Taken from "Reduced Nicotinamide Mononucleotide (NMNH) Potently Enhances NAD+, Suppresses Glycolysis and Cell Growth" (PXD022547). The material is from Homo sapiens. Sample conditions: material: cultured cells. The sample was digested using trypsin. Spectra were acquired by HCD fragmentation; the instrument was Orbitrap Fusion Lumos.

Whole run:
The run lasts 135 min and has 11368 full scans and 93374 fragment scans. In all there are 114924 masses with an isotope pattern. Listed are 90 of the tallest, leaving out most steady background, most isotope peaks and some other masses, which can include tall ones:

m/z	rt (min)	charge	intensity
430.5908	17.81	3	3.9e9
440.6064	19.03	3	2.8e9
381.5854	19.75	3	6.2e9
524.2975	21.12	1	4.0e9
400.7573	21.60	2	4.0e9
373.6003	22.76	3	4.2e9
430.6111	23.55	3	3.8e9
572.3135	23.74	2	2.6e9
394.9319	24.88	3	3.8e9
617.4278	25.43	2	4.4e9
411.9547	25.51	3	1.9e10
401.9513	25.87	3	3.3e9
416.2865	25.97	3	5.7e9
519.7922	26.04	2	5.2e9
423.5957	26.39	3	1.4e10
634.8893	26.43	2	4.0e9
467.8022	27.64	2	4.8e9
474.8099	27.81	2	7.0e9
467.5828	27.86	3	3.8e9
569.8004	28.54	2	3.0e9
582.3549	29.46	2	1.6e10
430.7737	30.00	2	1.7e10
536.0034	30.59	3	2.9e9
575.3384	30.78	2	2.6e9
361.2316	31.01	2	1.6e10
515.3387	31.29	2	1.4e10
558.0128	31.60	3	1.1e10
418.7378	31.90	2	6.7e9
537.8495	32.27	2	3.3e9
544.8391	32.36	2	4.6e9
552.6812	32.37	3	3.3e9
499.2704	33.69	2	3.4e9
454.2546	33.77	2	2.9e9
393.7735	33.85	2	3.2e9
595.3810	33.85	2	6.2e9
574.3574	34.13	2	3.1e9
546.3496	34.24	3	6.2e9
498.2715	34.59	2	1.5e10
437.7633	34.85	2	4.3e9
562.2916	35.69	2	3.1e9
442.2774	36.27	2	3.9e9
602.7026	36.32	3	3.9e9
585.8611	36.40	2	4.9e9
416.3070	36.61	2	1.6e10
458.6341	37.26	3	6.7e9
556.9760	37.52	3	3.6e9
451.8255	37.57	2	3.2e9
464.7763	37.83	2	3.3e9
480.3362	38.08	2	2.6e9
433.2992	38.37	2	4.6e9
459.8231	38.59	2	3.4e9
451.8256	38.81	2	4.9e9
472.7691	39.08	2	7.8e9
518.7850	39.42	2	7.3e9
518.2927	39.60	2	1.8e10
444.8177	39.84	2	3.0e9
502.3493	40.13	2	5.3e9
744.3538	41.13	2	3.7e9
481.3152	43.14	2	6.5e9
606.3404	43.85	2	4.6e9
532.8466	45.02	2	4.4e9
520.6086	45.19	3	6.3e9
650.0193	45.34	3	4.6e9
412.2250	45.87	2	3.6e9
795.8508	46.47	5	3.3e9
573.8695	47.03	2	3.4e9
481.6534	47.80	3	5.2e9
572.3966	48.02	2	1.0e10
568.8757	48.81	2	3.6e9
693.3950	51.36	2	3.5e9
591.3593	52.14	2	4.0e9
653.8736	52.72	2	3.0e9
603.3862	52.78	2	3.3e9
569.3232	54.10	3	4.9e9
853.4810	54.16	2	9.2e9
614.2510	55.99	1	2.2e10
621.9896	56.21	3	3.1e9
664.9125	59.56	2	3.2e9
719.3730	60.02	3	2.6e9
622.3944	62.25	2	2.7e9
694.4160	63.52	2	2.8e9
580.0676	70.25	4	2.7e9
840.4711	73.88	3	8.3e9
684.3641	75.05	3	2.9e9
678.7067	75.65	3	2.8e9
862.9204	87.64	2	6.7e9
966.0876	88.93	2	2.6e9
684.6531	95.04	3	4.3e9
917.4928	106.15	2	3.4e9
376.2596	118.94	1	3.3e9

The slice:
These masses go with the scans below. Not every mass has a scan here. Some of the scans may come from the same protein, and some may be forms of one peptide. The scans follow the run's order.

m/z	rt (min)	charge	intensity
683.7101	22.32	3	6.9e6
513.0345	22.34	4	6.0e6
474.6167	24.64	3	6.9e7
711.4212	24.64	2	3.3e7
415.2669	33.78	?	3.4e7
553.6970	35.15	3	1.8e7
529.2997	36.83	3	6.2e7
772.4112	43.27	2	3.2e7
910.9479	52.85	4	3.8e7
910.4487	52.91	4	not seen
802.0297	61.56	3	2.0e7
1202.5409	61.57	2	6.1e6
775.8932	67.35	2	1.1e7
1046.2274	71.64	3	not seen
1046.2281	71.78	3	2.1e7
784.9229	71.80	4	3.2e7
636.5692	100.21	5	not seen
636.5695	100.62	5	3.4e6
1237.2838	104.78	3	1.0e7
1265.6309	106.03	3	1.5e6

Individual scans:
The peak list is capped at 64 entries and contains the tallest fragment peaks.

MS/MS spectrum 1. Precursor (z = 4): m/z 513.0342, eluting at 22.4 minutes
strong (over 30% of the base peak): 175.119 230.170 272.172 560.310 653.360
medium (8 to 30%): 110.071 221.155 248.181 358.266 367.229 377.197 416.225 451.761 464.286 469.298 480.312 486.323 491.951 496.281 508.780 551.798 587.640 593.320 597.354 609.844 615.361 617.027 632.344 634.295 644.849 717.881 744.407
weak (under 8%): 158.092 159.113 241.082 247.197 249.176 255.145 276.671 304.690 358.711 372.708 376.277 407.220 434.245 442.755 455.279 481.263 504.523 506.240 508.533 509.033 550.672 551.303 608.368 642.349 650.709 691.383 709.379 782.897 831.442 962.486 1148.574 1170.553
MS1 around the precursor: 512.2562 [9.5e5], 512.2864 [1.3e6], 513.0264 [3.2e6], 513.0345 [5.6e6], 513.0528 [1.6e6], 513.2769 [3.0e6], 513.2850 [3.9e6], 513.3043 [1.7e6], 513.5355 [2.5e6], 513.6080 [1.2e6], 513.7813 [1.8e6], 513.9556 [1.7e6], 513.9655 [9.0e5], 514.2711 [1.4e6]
Interpreted peaks: 175.119 (y(1) +R) | 377.197 (y(3) +AM) | 506.240 (y(4) +E) | 634.295 (y(5) +Q) | 496.281 (y(6)++ +K(+229.16)) | 560.310 (y(7)++ +Q) | 609.844 (y(8)++ +V) | 653.360 (y(9)++ +S) | 717.881 (y(10)++ +E) | 486.323 (b(2) +K(+229.16)Q) | 615.361 (b(3) +E) | 744.407 (b(4) +E) | 372.708 (b(4)++) | 831.442 (b(5) +S) | 416.225 (b(5)++) | 158.092 (y(1)-NH3) | 551.303 (y(7)-H2O++) | 551.798 (y(7)-NH3++) | 644.849 (y(9)-NH3++) | 469.298 (b(2)-NH3) | 597.354 (b(3)-H2O) | 407.220 (b(5)-H2O++) | 508.533 (precursor-H2O++++) | 508.780 (precursor-NH3++++) | 230.170 (tag ion) | 509.033 (precursor-NH3++++ 13C)
Rank 1: K(+229.16)QEESVQK(+229.16)QEAMR
Chance of being right: 95%

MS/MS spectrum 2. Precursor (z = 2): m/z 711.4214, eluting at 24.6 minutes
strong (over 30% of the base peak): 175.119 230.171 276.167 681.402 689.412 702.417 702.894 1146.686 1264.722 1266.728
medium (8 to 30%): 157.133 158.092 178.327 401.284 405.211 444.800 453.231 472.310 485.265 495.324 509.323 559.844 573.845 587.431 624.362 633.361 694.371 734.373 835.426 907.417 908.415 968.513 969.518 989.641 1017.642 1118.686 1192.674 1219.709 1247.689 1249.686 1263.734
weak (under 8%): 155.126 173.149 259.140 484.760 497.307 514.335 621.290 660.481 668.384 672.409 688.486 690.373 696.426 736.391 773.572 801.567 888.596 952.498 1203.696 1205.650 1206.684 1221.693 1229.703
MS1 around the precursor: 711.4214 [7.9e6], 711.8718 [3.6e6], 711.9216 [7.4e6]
Interpreted peaks: 175.119 (y(1) +R) | 276.167 (y(2) +T) | 405.211 (y(3) +E) | 621.290 (y(5) +SE) | 734.373 (y(6) +L) | 835.426 (y(7) +T) | 587.431 (b(1) +(+229.16)-K(+229.16)) | 688.486 (b(2) +T) | 801.567 (b(3) +L) | 888.596 (b(4) +S) | 444.800 (b(4)++) | 1017.642 (b(5) +E) | 509.323 (b(5)++) | 1146.686 (b(6) +E) | 573.845 (b(6)++) | 624.362 (b(7)++ +T) | 158.092 (y(1)-NH3) | 259.140 (y(2)-NH3) | 1229.703 (b(7)-H2O) | 660.481 (a(2)) | 773.572 (a(3)) | 989.641 (a(5)) | 1118.686 (a(6)) | 702.417 (precursor-H2O++) | 230.171 (tag ion)
Rank 1: (+229.16)-K(+229.16)TLSEETR
Chance of being right: 99%

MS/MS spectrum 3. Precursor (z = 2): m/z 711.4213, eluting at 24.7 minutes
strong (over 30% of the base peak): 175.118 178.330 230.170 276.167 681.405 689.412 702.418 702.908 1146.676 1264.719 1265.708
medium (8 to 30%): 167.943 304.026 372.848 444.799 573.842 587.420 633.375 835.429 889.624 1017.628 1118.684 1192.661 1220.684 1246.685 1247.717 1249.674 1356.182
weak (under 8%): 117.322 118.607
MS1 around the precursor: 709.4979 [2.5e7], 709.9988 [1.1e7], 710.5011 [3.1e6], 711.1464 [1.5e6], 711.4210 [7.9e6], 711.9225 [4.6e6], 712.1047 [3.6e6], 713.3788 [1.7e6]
Same precursor as scan 2 and at about the same time. Shared peaks include that scan's b(1), b(4)++, b(5), b(6), b(6)++, y(1) and y(2).
Interpreted peaks: 175.118 (y(1) +R) | 276.167 (y(2) +T) | 587.420 (b(1) +(+229.16)-K(+229.16)) | 444.799 (b(4)++ +TLS) | 1017.628 (b(5) +E) | 1146.676 (b(6) +E) | 573.842 (b(6)++) | 1247.717 (b(7) +T) | 1118.684 (a(6)) | 702.418 (precursor-H2O++) | 702.908 (precursor-NH3++) | 230.170 (tag ion)
Rank 1: (+229.16)-K(+229.16)TLSEETR
Chance of being right: 98%

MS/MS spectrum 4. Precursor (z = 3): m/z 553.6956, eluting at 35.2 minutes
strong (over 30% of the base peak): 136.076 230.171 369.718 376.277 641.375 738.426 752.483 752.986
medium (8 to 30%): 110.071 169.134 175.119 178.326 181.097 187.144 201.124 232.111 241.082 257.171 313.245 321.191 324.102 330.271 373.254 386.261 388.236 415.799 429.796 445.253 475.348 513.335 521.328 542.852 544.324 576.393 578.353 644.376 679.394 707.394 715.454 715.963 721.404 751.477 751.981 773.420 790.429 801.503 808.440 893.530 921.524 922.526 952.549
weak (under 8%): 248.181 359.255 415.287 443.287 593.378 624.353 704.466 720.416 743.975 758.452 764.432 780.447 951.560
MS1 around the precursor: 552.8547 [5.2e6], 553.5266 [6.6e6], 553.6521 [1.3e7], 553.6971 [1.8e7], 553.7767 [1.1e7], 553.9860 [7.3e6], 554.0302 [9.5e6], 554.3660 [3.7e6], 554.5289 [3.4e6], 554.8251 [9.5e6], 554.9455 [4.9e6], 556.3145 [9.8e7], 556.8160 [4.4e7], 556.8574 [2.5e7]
Interpreted peaks: 376.277 (y(1) +K(+229.16)) | 475.348 (y(2) +V) | 576.393 (y(3) +T) | 801.503 (y(5) +PQ) | 373.254 (b(3)++ +(+229.16)-SAK(+229.16)) | 429.796 (b(4)++ +L) | 359.255 (y(1)-NH3) | 230.171 (tag ion)
Rank 1: (+229.16)-SAK(+229.16)LPQTVK(+229.16)
Chance of being right: 90%

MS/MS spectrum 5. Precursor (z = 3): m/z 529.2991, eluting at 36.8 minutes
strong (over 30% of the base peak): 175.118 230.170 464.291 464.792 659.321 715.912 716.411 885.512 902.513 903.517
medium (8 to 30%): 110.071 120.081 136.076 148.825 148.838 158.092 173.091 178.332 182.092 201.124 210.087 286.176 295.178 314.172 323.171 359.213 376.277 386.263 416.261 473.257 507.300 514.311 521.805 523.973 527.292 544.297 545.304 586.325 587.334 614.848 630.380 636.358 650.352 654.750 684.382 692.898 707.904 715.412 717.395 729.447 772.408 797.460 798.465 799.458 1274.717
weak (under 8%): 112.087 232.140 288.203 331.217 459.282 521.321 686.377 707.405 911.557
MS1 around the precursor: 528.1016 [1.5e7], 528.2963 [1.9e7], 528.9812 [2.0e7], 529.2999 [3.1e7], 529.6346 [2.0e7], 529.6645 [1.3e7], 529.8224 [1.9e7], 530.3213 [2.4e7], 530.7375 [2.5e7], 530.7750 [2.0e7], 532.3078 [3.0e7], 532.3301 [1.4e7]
Interpreted peaks: 175.118 (y(1) +R) | 288.203 (y(2) +I) | 416.261 (y(3) +Q) | 545.304 (y(4) +E) | 464.291 (y(7)++ +IIR) | 521.805 (y(8)++ +D) | 359.213 (b(1) +(+229.16)-E) | 473.257 (b(2) +N) | 544.297 (b(3) +A) | 659.321 (b(4) +D) | 772.408 (b(5) +I) | 158.092 (y(1)-NH3) | 527.292 (y(4)-H2O) | 684.382 (y(5)-NH3) | 797.460 (y(6)-NH3) | 331.217 (a(1)) | 112.087 (imm(R-NH3)) | 230.170 (tag ion)
Rank 1: (+229.16)-ENADIIREQIR
Chance of being right: 99%

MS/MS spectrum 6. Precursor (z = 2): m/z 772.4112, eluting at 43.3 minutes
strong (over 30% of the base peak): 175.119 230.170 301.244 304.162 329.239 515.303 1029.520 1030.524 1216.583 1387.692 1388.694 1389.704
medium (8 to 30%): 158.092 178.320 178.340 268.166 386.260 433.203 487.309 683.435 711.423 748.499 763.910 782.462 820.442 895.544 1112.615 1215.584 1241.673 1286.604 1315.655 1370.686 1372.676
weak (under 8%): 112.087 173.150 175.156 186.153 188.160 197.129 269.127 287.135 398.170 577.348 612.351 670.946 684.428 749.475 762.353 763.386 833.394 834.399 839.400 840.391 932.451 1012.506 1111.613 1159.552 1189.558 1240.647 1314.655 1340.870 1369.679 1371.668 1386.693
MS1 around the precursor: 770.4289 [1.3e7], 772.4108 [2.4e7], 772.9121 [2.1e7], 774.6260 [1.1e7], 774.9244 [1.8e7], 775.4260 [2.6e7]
Interpreted peaks: 175.119 (y(1) +R) | 304.162 (y(2) +E) | 433.203 (y(3) +E) | 762.353 (y(6) +LSE) | 833.394 (y(7) +A) | 1029.520 (y(9) +PV) | 1215.584 (y(11) +GE) | 329.239 (b(1) +(+229.16)-V) | 386.260 (b(2) +G) | 515.303 (b(3) +E) | 612.351 (b(4) +P) | 711.423 (b(5) +V) | 782.462 (b(6) +A) | 895.544 (b(7) +L) | 1111.613 (b(9) +SE) | 1240.647 (b(10) +E) | 158.092 (y(1)-NH3) | 287.135 (y(2)-NH3) | 1012.506 (y(9)-NH3) | 301.244 (a(1)) | 487.309 (a(3)) | 197.129 (int. PV) | 268.166 (int. PVA) | 112.087 (imm(R-NH3)) | 230.170 (tag ion) | 834.399 (y(7) 13C) | 1030.524 (y(9) 13C)
Rank 1: (+229.16)-VGEPVALSEEER
Chance of being right: 99%

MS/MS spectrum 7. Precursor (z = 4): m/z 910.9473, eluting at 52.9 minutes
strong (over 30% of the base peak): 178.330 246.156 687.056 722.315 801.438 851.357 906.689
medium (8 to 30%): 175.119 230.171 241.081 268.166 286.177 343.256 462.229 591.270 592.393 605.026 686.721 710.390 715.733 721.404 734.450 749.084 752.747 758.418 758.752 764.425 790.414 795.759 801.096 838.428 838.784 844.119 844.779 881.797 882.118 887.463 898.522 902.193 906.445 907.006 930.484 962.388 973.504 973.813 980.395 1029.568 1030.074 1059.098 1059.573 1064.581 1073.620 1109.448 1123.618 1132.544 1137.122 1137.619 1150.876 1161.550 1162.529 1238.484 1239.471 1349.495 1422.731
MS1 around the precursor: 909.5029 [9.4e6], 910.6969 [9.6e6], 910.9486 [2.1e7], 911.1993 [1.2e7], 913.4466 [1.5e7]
Interpreted peaks: 175.119 (y(1) +R) | 246.156 (y(2) +A) | 462.229 (y(4) +TD) | 591.270 (y(5) +E) | 722.315 (y(6) +M) | 851.357 (y(7) +E) | 980.395 (y(8) +E) | 1109.448 (y(9) +E) | 1238.484 (y(10) +E) | 343.256 (b(1) +(+229.16)-I) | 592.393 (b(6)++) | 605.026 (b(11)+++) | 1029.568 (b(13)++ +MN) | 686.721 (b(13)+++) | 715.733 (b(14)+++ +S) | 1137.122 (b(15)++ +Q) | 758.418 (b(15)+++) | 801.096 (b(16)+++ +Q) | 844.119 (b(17)+++ +E) | 962.388 (y(8)-H2O) | 1349.495 (y(11)-NH3) | 898.522 (b(11)-NH3++) | 1064.581 (b(14)-NH3++) | 230.171 (tag ion) | 687.056 (b(13)+++ 13C) | 758.752 (b(15)+++ 13C) | 1030.074 (b(13)++ 13C) | 1137.619 (b(15)++ 13C)
Rank 1: (+229.16)-ILQLK(+229.16)ESRQEEMNSQQEEEEMETDAR selected as M+2
Chance of being right: 95%

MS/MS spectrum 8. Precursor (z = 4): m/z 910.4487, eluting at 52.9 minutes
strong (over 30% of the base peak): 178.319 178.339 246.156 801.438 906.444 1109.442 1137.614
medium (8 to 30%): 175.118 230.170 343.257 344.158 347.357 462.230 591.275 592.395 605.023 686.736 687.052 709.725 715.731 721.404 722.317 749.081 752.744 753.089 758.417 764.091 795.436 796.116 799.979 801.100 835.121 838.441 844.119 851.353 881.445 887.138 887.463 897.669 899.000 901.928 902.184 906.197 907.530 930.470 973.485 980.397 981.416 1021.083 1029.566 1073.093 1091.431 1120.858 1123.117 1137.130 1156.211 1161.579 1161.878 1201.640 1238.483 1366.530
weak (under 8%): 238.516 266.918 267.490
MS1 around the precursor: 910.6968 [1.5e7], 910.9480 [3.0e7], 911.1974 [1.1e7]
Interpreted peaks: 175.118 (y(1) +R) | 246.156 (y(2) +A) | 462.230 (y(4) +TD) | 591.275 (y(5) +E) | 722.317 (y(6) +M) | 851.353 (y(7) +E) | 980.397 (y(8) +E) | 1109.442 (y(9) +E) | 1238.483 (y(10) +E) | 1366.530 (y(11) +Q) | 343.257 (b(1) +(+229.16)-I) | 592.395 (b(6)++) | 605.023 (b(11)+++) | 1029.566 (b(13)++ +MN) | 1073.093 (b(14)++ +S) | 715.731 (b(14)+++) | 1137.130 (b(15)++ +Q) | 758.417 (b(15)+++) | 801.100 (b(16)+++ +Q) | 844.119 (b(17)+++ +E) | 887.138 (b(18)+++ +E) | 344.158 (y(3)-NH3) | 1091.431 (y(9)-H2O) | 906.197 (precursor-NH3++++) | 230.170 (tag ion) | 906.444 (precursor-NH3++++ 13C)
Rank 1: (+229.16)-ILQLK(+229.16)ESRQEEMNSQQEEEEMETDAR
Chance of being right: 99%

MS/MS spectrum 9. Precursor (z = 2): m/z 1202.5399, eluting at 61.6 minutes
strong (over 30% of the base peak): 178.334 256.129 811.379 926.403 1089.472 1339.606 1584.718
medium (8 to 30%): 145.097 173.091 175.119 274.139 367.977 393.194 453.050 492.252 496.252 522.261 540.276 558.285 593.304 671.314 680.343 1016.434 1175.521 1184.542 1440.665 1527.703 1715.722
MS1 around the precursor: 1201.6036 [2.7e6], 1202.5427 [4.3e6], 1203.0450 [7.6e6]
Interpreted peaks: 175.119 (y(1) +R) | 393.194 (y(3) +MS) | 492.252 (y(4) +V) | 593.304 (y(5) +T) | 680.343 (y(6) +S) | 811.379 (y(7) +M) | 926.403 (y(8) +D) | 1089.472 (y(9) +Y) | 1339.606 (y(11) +HI) | 1440.665 (y(12) +T) | 1527.703 (y(13) +S) | 1584.718 (y(14) +G) | 1715.722 (y(15) +M) | 1016.434 (y(19)++) | 173.091 (b(2) +TA) | 274.139 (b(3) +T) | 558.285 (b(7)) | 256.129 (b(3)-H2O) | 540.276 (b(7)-H2O) | 671.314 (b(8)-H2O) | 1184.542 (b(13)-H2O) | 145.097 (a(2))
Rank 1: TATVGGAMMGSTHIYDMSTVMSR
Chance of being right: 99%

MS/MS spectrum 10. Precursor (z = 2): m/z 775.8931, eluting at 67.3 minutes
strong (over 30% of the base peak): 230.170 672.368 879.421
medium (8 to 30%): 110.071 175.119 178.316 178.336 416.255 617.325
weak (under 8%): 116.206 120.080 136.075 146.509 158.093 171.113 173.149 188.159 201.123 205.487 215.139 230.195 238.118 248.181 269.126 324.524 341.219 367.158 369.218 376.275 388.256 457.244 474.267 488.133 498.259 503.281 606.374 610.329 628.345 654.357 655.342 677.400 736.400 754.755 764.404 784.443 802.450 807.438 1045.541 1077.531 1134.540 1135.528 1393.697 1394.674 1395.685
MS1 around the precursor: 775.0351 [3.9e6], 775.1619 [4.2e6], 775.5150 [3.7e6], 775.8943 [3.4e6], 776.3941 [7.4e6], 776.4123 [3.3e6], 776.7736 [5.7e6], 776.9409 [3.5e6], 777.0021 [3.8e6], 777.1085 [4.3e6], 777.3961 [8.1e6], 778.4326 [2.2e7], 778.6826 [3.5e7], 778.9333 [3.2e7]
Interpreted peaks: 175.119 (y(1) +R) | 474.267 (y(4) +GLE) | 672.368 (y(6) +PT) | 1135.528 (y(10)) | 416.255 (b(1) +(+229.16)-W) | 503.281 (b(2) +S) | 617.325 (b(3) +N) | 764.404 (b(4) +F) | 879.421 (b(5) +D) | 1077.531 (b(7) +PT) | 1134.540 (b(8) +G) | 158.093 (y(1)-NH3) | 457.244 (y(4)-NH3) | 654.357 (y(6)-H2O) | 655.342 (y(6)-NH3) | 388.256 (a(1)) | 736.400 (a(4)) | 171.113 (int. GL) | 498.259 (int. PTGLE) | 120.080 (imm(F)) | 230.170 (tag ion)
Rank 1: (+229.16)-WSNFDPTGLER
Chance of being right: 99%

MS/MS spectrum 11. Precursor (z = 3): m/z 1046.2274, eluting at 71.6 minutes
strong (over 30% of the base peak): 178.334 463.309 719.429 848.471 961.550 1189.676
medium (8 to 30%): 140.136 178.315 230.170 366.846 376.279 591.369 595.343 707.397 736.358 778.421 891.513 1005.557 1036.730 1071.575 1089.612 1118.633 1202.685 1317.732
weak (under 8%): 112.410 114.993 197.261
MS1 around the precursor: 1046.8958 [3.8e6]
Interpreted peaks: 376.279 (y(1) +K(+229.16)) | 463.309 (y(2) +S) | 591.369 (y(3) +Q) | 719.429 (y(4) +Q) | 848.471 (y(5) +E) | 961.550 (y(6) +L) | 1089.612 (y(7) +Q) | 1202.685 (y(8) +L) | 707.397 (b(4)) | 778.421 (b(5) +A) | 891.513 (b(6) +L) | 1005.557 (b(7) +N) | 1118.633 (b(8) +L) | 1189.676 (b(9) +A) | 595.343 (b(9)++) | 1317.732 (b(10) +Q) | 230.170 (tag ion)
Rank 1: YAK(+229.16)DALNLAQMQEQTLQLEQQSK(+229.16)
Chance of being right: 99%

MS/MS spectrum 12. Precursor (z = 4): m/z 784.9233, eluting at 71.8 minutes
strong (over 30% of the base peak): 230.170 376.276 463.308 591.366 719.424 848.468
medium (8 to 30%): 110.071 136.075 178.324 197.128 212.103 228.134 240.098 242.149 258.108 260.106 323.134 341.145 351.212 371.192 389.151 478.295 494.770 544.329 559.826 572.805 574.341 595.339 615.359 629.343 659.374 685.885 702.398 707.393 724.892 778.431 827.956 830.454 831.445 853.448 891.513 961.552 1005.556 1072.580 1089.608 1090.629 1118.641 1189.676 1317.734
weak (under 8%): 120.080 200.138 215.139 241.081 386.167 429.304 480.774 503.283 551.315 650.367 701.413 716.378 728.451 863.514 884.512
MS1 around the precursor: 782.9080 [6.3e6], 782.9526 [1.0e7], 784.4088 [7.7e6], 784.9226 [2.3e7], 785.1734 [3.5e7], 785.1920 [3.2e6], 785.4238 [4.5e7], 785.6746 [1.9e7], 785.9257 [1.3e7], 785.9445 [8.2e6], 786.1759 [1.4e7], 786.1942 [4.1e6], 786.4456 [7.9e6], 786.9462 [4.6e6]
Same neutral mass as scan 11, in a different charge state and at about the same time. Recurring here: that scan's b(10), y(1), y(2), y(3), y(4), y(5), y(6) and y(7).
Interpreted peaks: 376.276 (y(1) +K(+229.16)) | 463.308 (y(2) +S) | 591.366 (y(3) +Q) | 719.424 (y(4) +Q) | 848.468 (y(5) +E) | 961.552 (y(6) +L) | 1089.608 (y(7) +Q) | 707.393 (b(4)) | 778.431 (b(5) +A) | 891.513 (b(6) +L) | 1005.556 (b(7) +N) | 503.283 (b(7)++) | 1118.641 (b(8) +L) | 559.826 (b(8)++) | 1189.676 (b(9) +A) | 595.339 (b(9)++) | 1317.734 (b(10) +Q) | 659.374 (b(10)++) | 724.892 (b(11)++ +M) | 853.448 (b(13)++ +QE) | 574.341 (y(3)-NH3) | 701.413 (y(4)-H2O) | 702.398 (y(4)-NH3) | 351.212 (y(4)-H2O++) | 830.454 (y(5)-H2O) | 831.445 (y(5)-NH3) | 1072.580 (y(7)-NH3) | 494.770 (b(7)-NH3++) | 551.315 (b(8)-NH3++) | 650.367 (b(10)-H2O++) | 716.378 (b(11)-NH3++) | 863.514 (a(6)) | 197.128 (int. TL-H2O) | 200.138 (int. LN-CO) | 215.139 (int. TL) | 228.134 (int. LN) | 240.098 (int. QE-H2O) | 242.149 (int. LQ) | 258.108 (int. QE) | 260.106 (int. QM) | 371.192 (int. QLE) | 386.167 (int. QEQ) | 389.151 (int. MQE) | 429.304 (int. AK(+229.16)) | 544.329 (int. AK(+229.16)D) | 136.075 (imm(Y)) | 230.170 (tag ion)
Rank 1: YAK(+229.16)DALNLAQMQEQTLQLEQQSK(+229.16)
Chance of being right: 99%

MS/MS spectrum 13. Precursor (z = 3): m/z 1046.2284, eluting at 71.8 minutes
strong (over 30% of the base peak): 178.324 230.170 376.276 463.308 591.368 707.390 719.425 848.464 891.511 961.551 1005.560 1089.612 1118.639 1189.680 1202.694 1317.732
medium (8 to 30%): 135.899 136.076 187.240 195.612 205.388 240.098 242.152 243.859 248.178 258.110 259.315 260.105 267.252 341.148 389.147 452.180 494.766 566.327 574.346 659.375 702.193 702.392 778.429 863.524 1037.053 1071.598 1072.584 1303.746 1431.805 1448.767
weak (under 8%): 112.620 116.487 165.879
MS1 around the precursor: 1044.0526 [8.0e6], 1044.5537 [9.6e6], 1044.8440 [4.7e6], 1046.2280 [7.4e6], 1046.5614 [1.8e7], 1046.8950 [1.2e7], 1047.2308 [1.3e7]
The same neutral mass as scan 12, in a different charge state and at about the same time. The peaks in common include scan 12's b(10)++, y(1), y(2), y(3), y(4), y(5), y(6) and y(7).
Interpreted peaks: 376.276 (y(1) +K(+229.16)) | 463.308 (y(2) +S) | 591.368 (y(3) +Q) | 719.425 (y(4) +Q) | 848.464 (y(5) +E) | 961.551 (y(6) +L) | 1089.612 (y(7) +Q) | 1202.694 (y(8) +L) | 1303.746 (y(9) +T) | 1431.805 (y(10) +Q) | 707.390 (b(4)) | 778.429 (b(5) +A) | 891.511 (b(6) +L) | 1005.560 (b(7) +N) | 1118.639 (b(8) +L) | 1189.680 (b(9) +A) | 1317.732 (b(10) +Q) | 659.375 (b(10)++) | 1448.767 (b(11) +M) | 702.392 (y(4)-NH3) | 1071.598 (y(7)-H2O) | 1072.584 (y(7)-NH3) | 574.346 (b(3)-H2O) | 494.766 (b(7)-NH3++) | 863.524 (a(6)) | 240.098 (int. QE-H2O) | 242.152 (int. LQ) | 258.110 (int. QE) | 260.105 (int. QM) | 389.147 (int. MQE) | 136.076 (imm(Y)) | 230.170 (tag ion)
Rank 1: YAK(+229.16)DALNLAQMQEQTLQLEQQSK(+229.16)
Chance of being right: 99%

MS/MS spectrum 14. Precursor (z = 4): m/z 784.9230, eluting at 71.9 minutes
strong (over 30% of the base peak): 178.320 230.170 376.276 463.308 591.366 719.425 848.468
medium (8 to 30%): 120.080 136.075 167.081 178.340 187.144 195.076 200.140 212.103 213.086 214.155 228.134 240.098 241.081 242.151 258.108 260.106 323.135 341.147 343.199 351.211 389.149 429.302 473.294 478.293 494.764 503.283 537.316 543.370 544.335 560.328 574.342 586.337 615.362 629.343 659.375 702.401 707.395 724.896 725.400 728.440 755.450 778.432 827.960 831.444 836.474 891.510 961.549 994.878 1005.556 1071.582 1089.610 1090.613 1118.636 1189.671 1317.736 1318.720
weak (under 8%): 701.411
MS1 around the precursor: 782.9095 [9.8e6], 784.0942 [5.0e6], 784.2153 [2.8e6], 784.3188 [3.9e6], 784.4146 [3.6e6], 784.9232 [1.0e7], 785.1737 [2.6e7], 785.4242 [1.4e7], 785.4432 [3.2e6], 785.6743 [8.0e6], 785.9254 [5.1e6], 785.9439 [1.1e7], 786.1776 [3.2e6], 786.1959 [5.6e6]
The same neutral mass as scan 13, at another charge and at about the same time. Recurring here: that scan's b(10)++, y(1), y(2), y(3), y(4), y(5), y(6) and y(7).
Interpreted peaks: 376.276 (y(1) +K(+229.16)) | 463.308 (y(2) +S) | 591.366 (y(3) +Q) | 719.425 (y(4) +Q) | 848.468 (y(5) +E) | 961.549 (y(6) +L) | 1089.610 (y(7) +Q) | 707.395 (b(4)) | 778.432 (b(5) +A) | 891.510 (b(6) +L) | 1005.556 (b(7) +N) | 503.283 (b(7)++) | 1118.636 (b(8) +L) | 1189.671 (b(9) +A) | 1317.736 (b(10) +Q) | 659.375 (b(10)++) | 724.896 (b(11)++ +M) | 574.342 (y(3)-NH3) | 701.411 (y(4)-H2O) | 702.401 (y(4)-NH3) | 351.211 (y(4)-H2O++) | 831.444 (y(5)-NH3) | 494.764 (b(7)-NH3++) | 586.337 (b(9)-H2O++) | 200.140 (int. LN-CO) | 214.155 (int. LQ-CO) | 228.134 (int. LN) | 240.098 (int. QE-H2O) | 242.151 (int. LQ) | 258.108 (int. QE) | 260.106 (int. QM) | 343.199 (int. QTL) | 389.149 (int. MQE) | 429.302 (int. AK(+229.16)) | 473.294 (int. K(+229.16)D) | 615.362 (int. AK(+229.16)DA) | 136.075 (imm(Y)) | 230.170 (tag ion) | 725.400 (b(11)++ 13C) | 1090.613 (y(7) 13C)
Rank 1: YAK(+229.16)DALNLAQMQEQTLQLEQQSK(+229.16)
Chance of being right: 99%

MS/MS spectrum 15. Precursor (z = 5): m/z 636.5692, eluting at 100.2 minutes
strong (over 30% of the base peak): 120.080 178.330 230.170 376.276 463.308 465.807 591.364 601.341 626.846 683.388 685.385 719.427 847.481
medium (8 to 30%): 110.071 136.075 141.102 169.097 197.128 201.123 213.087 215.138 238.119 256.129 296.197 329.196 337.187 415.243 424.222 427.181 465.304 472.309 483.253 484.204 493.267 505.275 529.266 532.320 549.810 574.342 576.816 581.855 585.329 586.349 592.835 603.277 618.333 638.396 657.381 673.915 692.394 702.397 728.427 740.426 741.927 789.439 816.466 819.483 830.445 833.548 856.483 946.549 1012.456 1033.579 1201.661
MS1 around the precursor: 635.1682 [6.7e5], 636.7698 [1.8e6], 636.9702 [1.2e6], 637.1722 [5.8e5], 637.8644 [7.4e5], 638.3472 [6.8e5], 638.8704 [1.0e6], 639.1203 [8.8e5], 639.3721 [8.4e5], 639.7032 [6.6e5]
Interpreted peaks: 376.276 (y(1) +K(+229.16)) | 463.308 (y(2) +S) | 591.364 (y(3) +Q) | 719.427 (y(4) +Q) | 847.481 (y(5) +Q) | 946.549 (y(6) +V) | 1033.579 (y(7) +S) | 1201.661 (y(9) +PA) | 601.341 (y(9)++) | 685.385 (y(11)++ +PA) | 741.927 (y(12)++ +L) | 472.309 (b(2) +NK(+229.16)) | 586.349 (b(3) +N) | 657.381 (b(4) +A) | 329.196 (b(4)++) | 728.427 (b(5) +A) | 856.483 (b(6) +Q) | 493.267 (b(7)++ +E) | 549.810 (b(8)++ +L) | 585.329 (b(9)++ +A) | 692.394 (b(11)++ +TL) | 574.342 (y(3)-NH3) | 702.397 (y(4)-NH3) | 830.445 (y(5)-NH3) | 415.243 (y(5)-H2O++) | 592.835 (y(9)-NH3++) | 576.816 (b(9)-NH3++) | 626.846 (b(10)-H2O++) | 683.388 (b(11)-H2O++) | 740.426 (b(12)-NH3++) | 141.102 (int. PA-CO) | 169.097 (int. PA) | 197.128 (int. TL-H2O) | 201.123 (int. LS) | 215.138 (int. TL) | 238.119 (int. PAS-H2O) | 256.129 (int. PAS) | 337.187 (int. PAPA) | 424.222 (int. PAPAS) | 483.253 (int. PASVQ) | 230.170 (tag ion)
Rank 1: NK(+229.16)NAAQELATLLLSLPAPASVQQQSK(+229.16)
Chance of being right: 99%

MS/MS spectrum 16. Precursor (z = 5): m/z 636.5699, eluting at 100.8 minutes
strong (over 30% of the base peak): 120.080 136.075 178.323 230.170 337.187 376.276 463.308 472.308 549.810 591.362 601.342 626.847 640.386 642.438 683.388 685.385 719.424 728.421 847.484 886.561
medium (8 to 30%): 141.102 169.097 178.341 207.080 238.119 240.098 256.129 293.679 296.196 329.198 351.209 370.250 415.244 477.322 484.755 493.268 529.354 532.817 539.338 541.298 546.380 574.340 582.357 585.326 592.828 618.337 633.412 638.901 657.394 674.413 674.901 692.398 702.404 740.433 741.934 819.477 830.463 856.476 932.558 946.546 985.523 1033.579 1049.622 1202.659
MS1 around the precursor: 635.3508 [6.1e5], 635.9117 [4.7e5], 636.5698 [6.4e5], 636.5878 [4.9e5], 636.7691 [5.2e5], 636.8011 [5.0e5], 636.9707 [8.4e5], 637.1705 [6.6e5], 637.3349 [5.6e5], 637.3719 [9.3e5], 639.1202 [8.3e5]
The same precursor as scan 15. Recurring here: that scan's y(3), y(4), y(5), y(6), y(7), y(9)++, y(11)++ and y(12)++.
Interpreted peaks: 376.276 (y(1) +K(+229.16)) | 463.308 (y(2) +S) | 591.362 (y(3) +Q) | 719.424 (y(4) +Q) | 847.484 (y(5) +Q) | 946.546 (y(6) +V) | 1033.579 (y(7) +S) | 601.342 (y(9)++ +PA) | 685.385 (y(11)++ +PA) | 741.934 (y(12)++ +L) | 472.308 (b(2) +NK(+229.16)) | 293.679 (b(3)++ +N) | 657.394 (b(4) +A) | 329.198 (b(4)++) | 728.421 (b(5) +A) | 856.476 (b(6) +Q) | 985.523 (b(7) +E) | 493.268 (b(7)++) | 549.810 (b(8)++ +L) | 585.326 (b(9)++ +A) | 692.398 (b(11)++ +TL) | 574.340 (y(3)-NH3) | 702.404 (y(4)-NH3) | 351.209 (y(4)-H2O++) | 830.463 (y(5)-NH3) | 415.244 (y(5)-H2O++) | 592.828 (y(9)-NH3++) | 484.755 (b(7)-NH3++) | 541.298 (b(8)-NH3++) | 626.847 (b(10)-H2O++) | 683.388 (b(11)-H2O++) | 740.433 (b(12)-NH3++) | 141.102 (int. PA-CO) | 169.097 (int. PA) | 238.119 (int. PAS-H2O) | 256.129 (int. PAS) | 337.187 (int. PAPA) | 230.170 (tag ion)
Rank 1: NK(+229.16)NAAQELATLLLSLPAPASVQQQSK(+229.16)
Chance of being right: 99%

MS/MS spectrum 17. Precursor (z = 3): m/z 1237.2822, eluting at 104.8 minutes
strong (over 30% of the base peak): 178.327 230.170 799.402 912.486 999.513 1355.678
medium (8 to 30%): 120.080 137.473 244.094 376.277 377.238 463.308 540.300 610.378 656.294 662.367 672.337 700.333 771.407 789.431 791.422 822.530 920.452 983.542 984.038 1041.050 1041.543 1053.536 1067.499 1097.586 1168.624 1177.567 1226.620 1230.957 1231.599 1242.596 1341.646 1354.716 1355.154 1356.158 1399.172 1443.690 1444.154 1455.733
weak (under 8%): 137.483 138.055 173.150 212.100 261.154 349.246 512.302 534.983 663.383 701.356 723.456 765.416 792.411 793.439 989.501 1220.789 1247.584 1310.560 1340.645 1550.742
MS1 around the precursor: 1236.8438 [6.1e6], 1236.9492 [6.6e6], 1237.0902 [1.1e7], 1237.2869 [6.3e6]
Interpreted peaks: 376.277 (y(1) +K(+229.16)) | 463.308 (y(2) +S) | 610.378 (y(3) +F) | 723.456 (y(4) +L) | 822.530 (y(5) +V) | 1097.586 (y(7) +C(+57.02)D) | 1168.624 (y(8) +A) | 1354.716 (y(10) +SV) | 983.542 (y(15)++) | 1041.050 (y(16)++ +D) | 1355.154 (y(22)++) | 377.238 (b(1) +(+229.16)-F) | 540.300 (b(2) +Y) | 700.333 (b(3) +C(+57.02)) | 799.402 (b(4) +V) | 912.486 (b(5) +L) | 999.513 (b(6) +S) | 1177.567 (b(18)++) | 349.246 (a(1)) | 512.302 (a(2)) | 672.337 (a(3)) | 771.407 (a(4)) | 120.080 (imm(F)) | 230.170 (tag ion) | 984.038 (y(15)++ 13C) | 1041.543 (y(16)++ 13C)
Rank 1: (+229.16)-FYC(+57.02)VLSPEASEDDLNRLDSVAC(+57.02)DVLFSK(+229.16) selected as M+2
Chance of being right: 70%
Lower-ranked matches: (+229.16)-FYC(+57.02)VLSPEASEDDLN(+0.98)RLDSVAC(+57.02)DVLFSK(+229.16) selected as M+1 (30%)

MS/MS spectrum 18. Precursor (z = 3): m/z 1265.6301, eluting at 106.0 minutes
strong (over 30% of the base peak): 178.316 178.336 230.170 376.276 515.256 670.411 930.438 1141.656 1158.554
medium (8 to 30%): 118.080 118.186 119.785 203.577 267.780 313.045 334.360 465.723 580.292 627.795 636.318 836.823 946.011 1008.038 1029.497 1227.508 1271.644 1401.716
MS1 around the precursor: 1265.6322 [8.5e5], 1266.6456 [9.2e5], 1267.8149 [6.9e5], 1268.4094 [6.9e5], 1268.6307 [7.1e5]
Interpreted peaks: 376.276 (y(1) +K(+229.16)) | 670.411 (y(3) +FF) | 1141.656 (y(7)) | 930.438 (b(8)) | 1029.497 (b(9) +V) | 1158.554 (b(10) +E) | 1271.644 (b(11) +I) | 230.170 (tag ion)
Rank 1: (+229.16)-GSDSPAADVEIEYVTEEPEIYEPNFIFFK(+229.16) selected as M+1
Chance of being right: 90%

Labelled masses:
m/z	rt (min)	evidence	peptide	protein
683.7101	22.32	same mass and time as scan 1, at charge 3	K(+229.16)QEESVQK(+229.16)QEAMR	ATAD3A (or a close relative)
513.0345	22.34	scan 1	K(+229.16)QEESVQK(+229.16)QEAMR	ATAD3A (or a close relative)
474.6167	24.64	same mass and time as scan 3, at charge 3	(+229.16)-K(+229.16)TLSEETR	ATAD3A (or a close relative)
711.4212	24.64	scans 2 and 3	(+229.16)-K(+229.16)TLSEETR	ATAD3A (or a close relative)
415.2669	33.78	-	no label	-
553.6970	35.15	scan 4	(+229.16)-SAK(+229.16)LPQTVK(+229.16)	UBR4
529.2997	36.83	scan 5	(+229.16)-ENADIIREQIR	ATAD3A (or a close relative)
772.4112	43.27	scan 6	(+229.16)-VGEPVALSEEER	SF3B2
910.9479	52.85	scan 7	(+229.16)-ILQLK(+229.16)ESRQEEMNSQQEEEEMETDAR selected as M+2	SF3B2
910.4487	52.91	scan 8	(+229.16)-ILQLK(+229.16)ESRQEEMNSQQEEEEMETDAR	SF3B2
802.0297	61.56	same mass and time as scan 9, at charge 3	TATVGGAMMGSTHIYDMSTVMSR	SF3B2
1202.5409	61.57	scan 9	TATVGGAMMGSTHIYDMSTVMSR	SF3B2
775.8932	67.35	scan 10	(+229.16)-WSNFDPTGLER	ATAD3A (or a close relative)
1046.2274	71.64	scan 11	YAK(+229.16)DALNLAQMQEQTLQLEQQSK(+229.16)	ATAD3A
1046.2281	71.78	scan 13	YAK(+229.16)DALNLAQMQEQTLQLEQQSK(+229.16)	ATAD3A
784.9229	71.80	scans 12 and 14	YAK(+229.16)DALNLAQMQEQTLQLEQQSK(+229.16)	ATAD3A
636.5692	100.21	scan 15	NK(+229.16)NAAQELATLLLSLPAPASVQQQSK(+229.16)	UBR4
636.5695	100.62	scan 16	NK(+229.16)NAAQELATLLLSLPAPASVQQQSK(+229.16)	UBR4
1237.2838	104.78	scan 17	(+229.16)-FYC(+57.02)VLSPEASEDDLNRLDSVAC(+57.02)DVLFSK(+229.16) selected as M+2 (uncertain)	UBR4
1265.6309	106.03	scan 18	(+229.16)-GSDSPAADVEIEYVTEEPEIYEPNFIFFK(+229.16) selected as M+1	SF3B2

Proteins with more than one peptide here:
- Scans 1, 2, 3, 5, 10, 11, 12, 13 and 14: 5 peptides of ATPase family AAA domain-containing protein 3A (ATAD3A, Q9NVI7). These scans cover residues 47-57, 70-92, 117-124, 158-170 and 202-212 of its 586 residues. 4 of the peptides could also come from a close relative.
- Scans 4, 15, 16 and 17: 3 peptides of E3 ubiquitin-protein ligase UBR4 (UBR4, Q5T4S7). These scans cover residues 157-165, 932-959 and 2501-2526 of its 5183 residues.
- Scans 6, 7, 8, 9 and 18: 4 peptides of Splicing factor 3B subunit 2 (SF3B2, Q13435). These scans cover residues 135-146, 276-301, 359-387 and 792-814 of its 895 residues.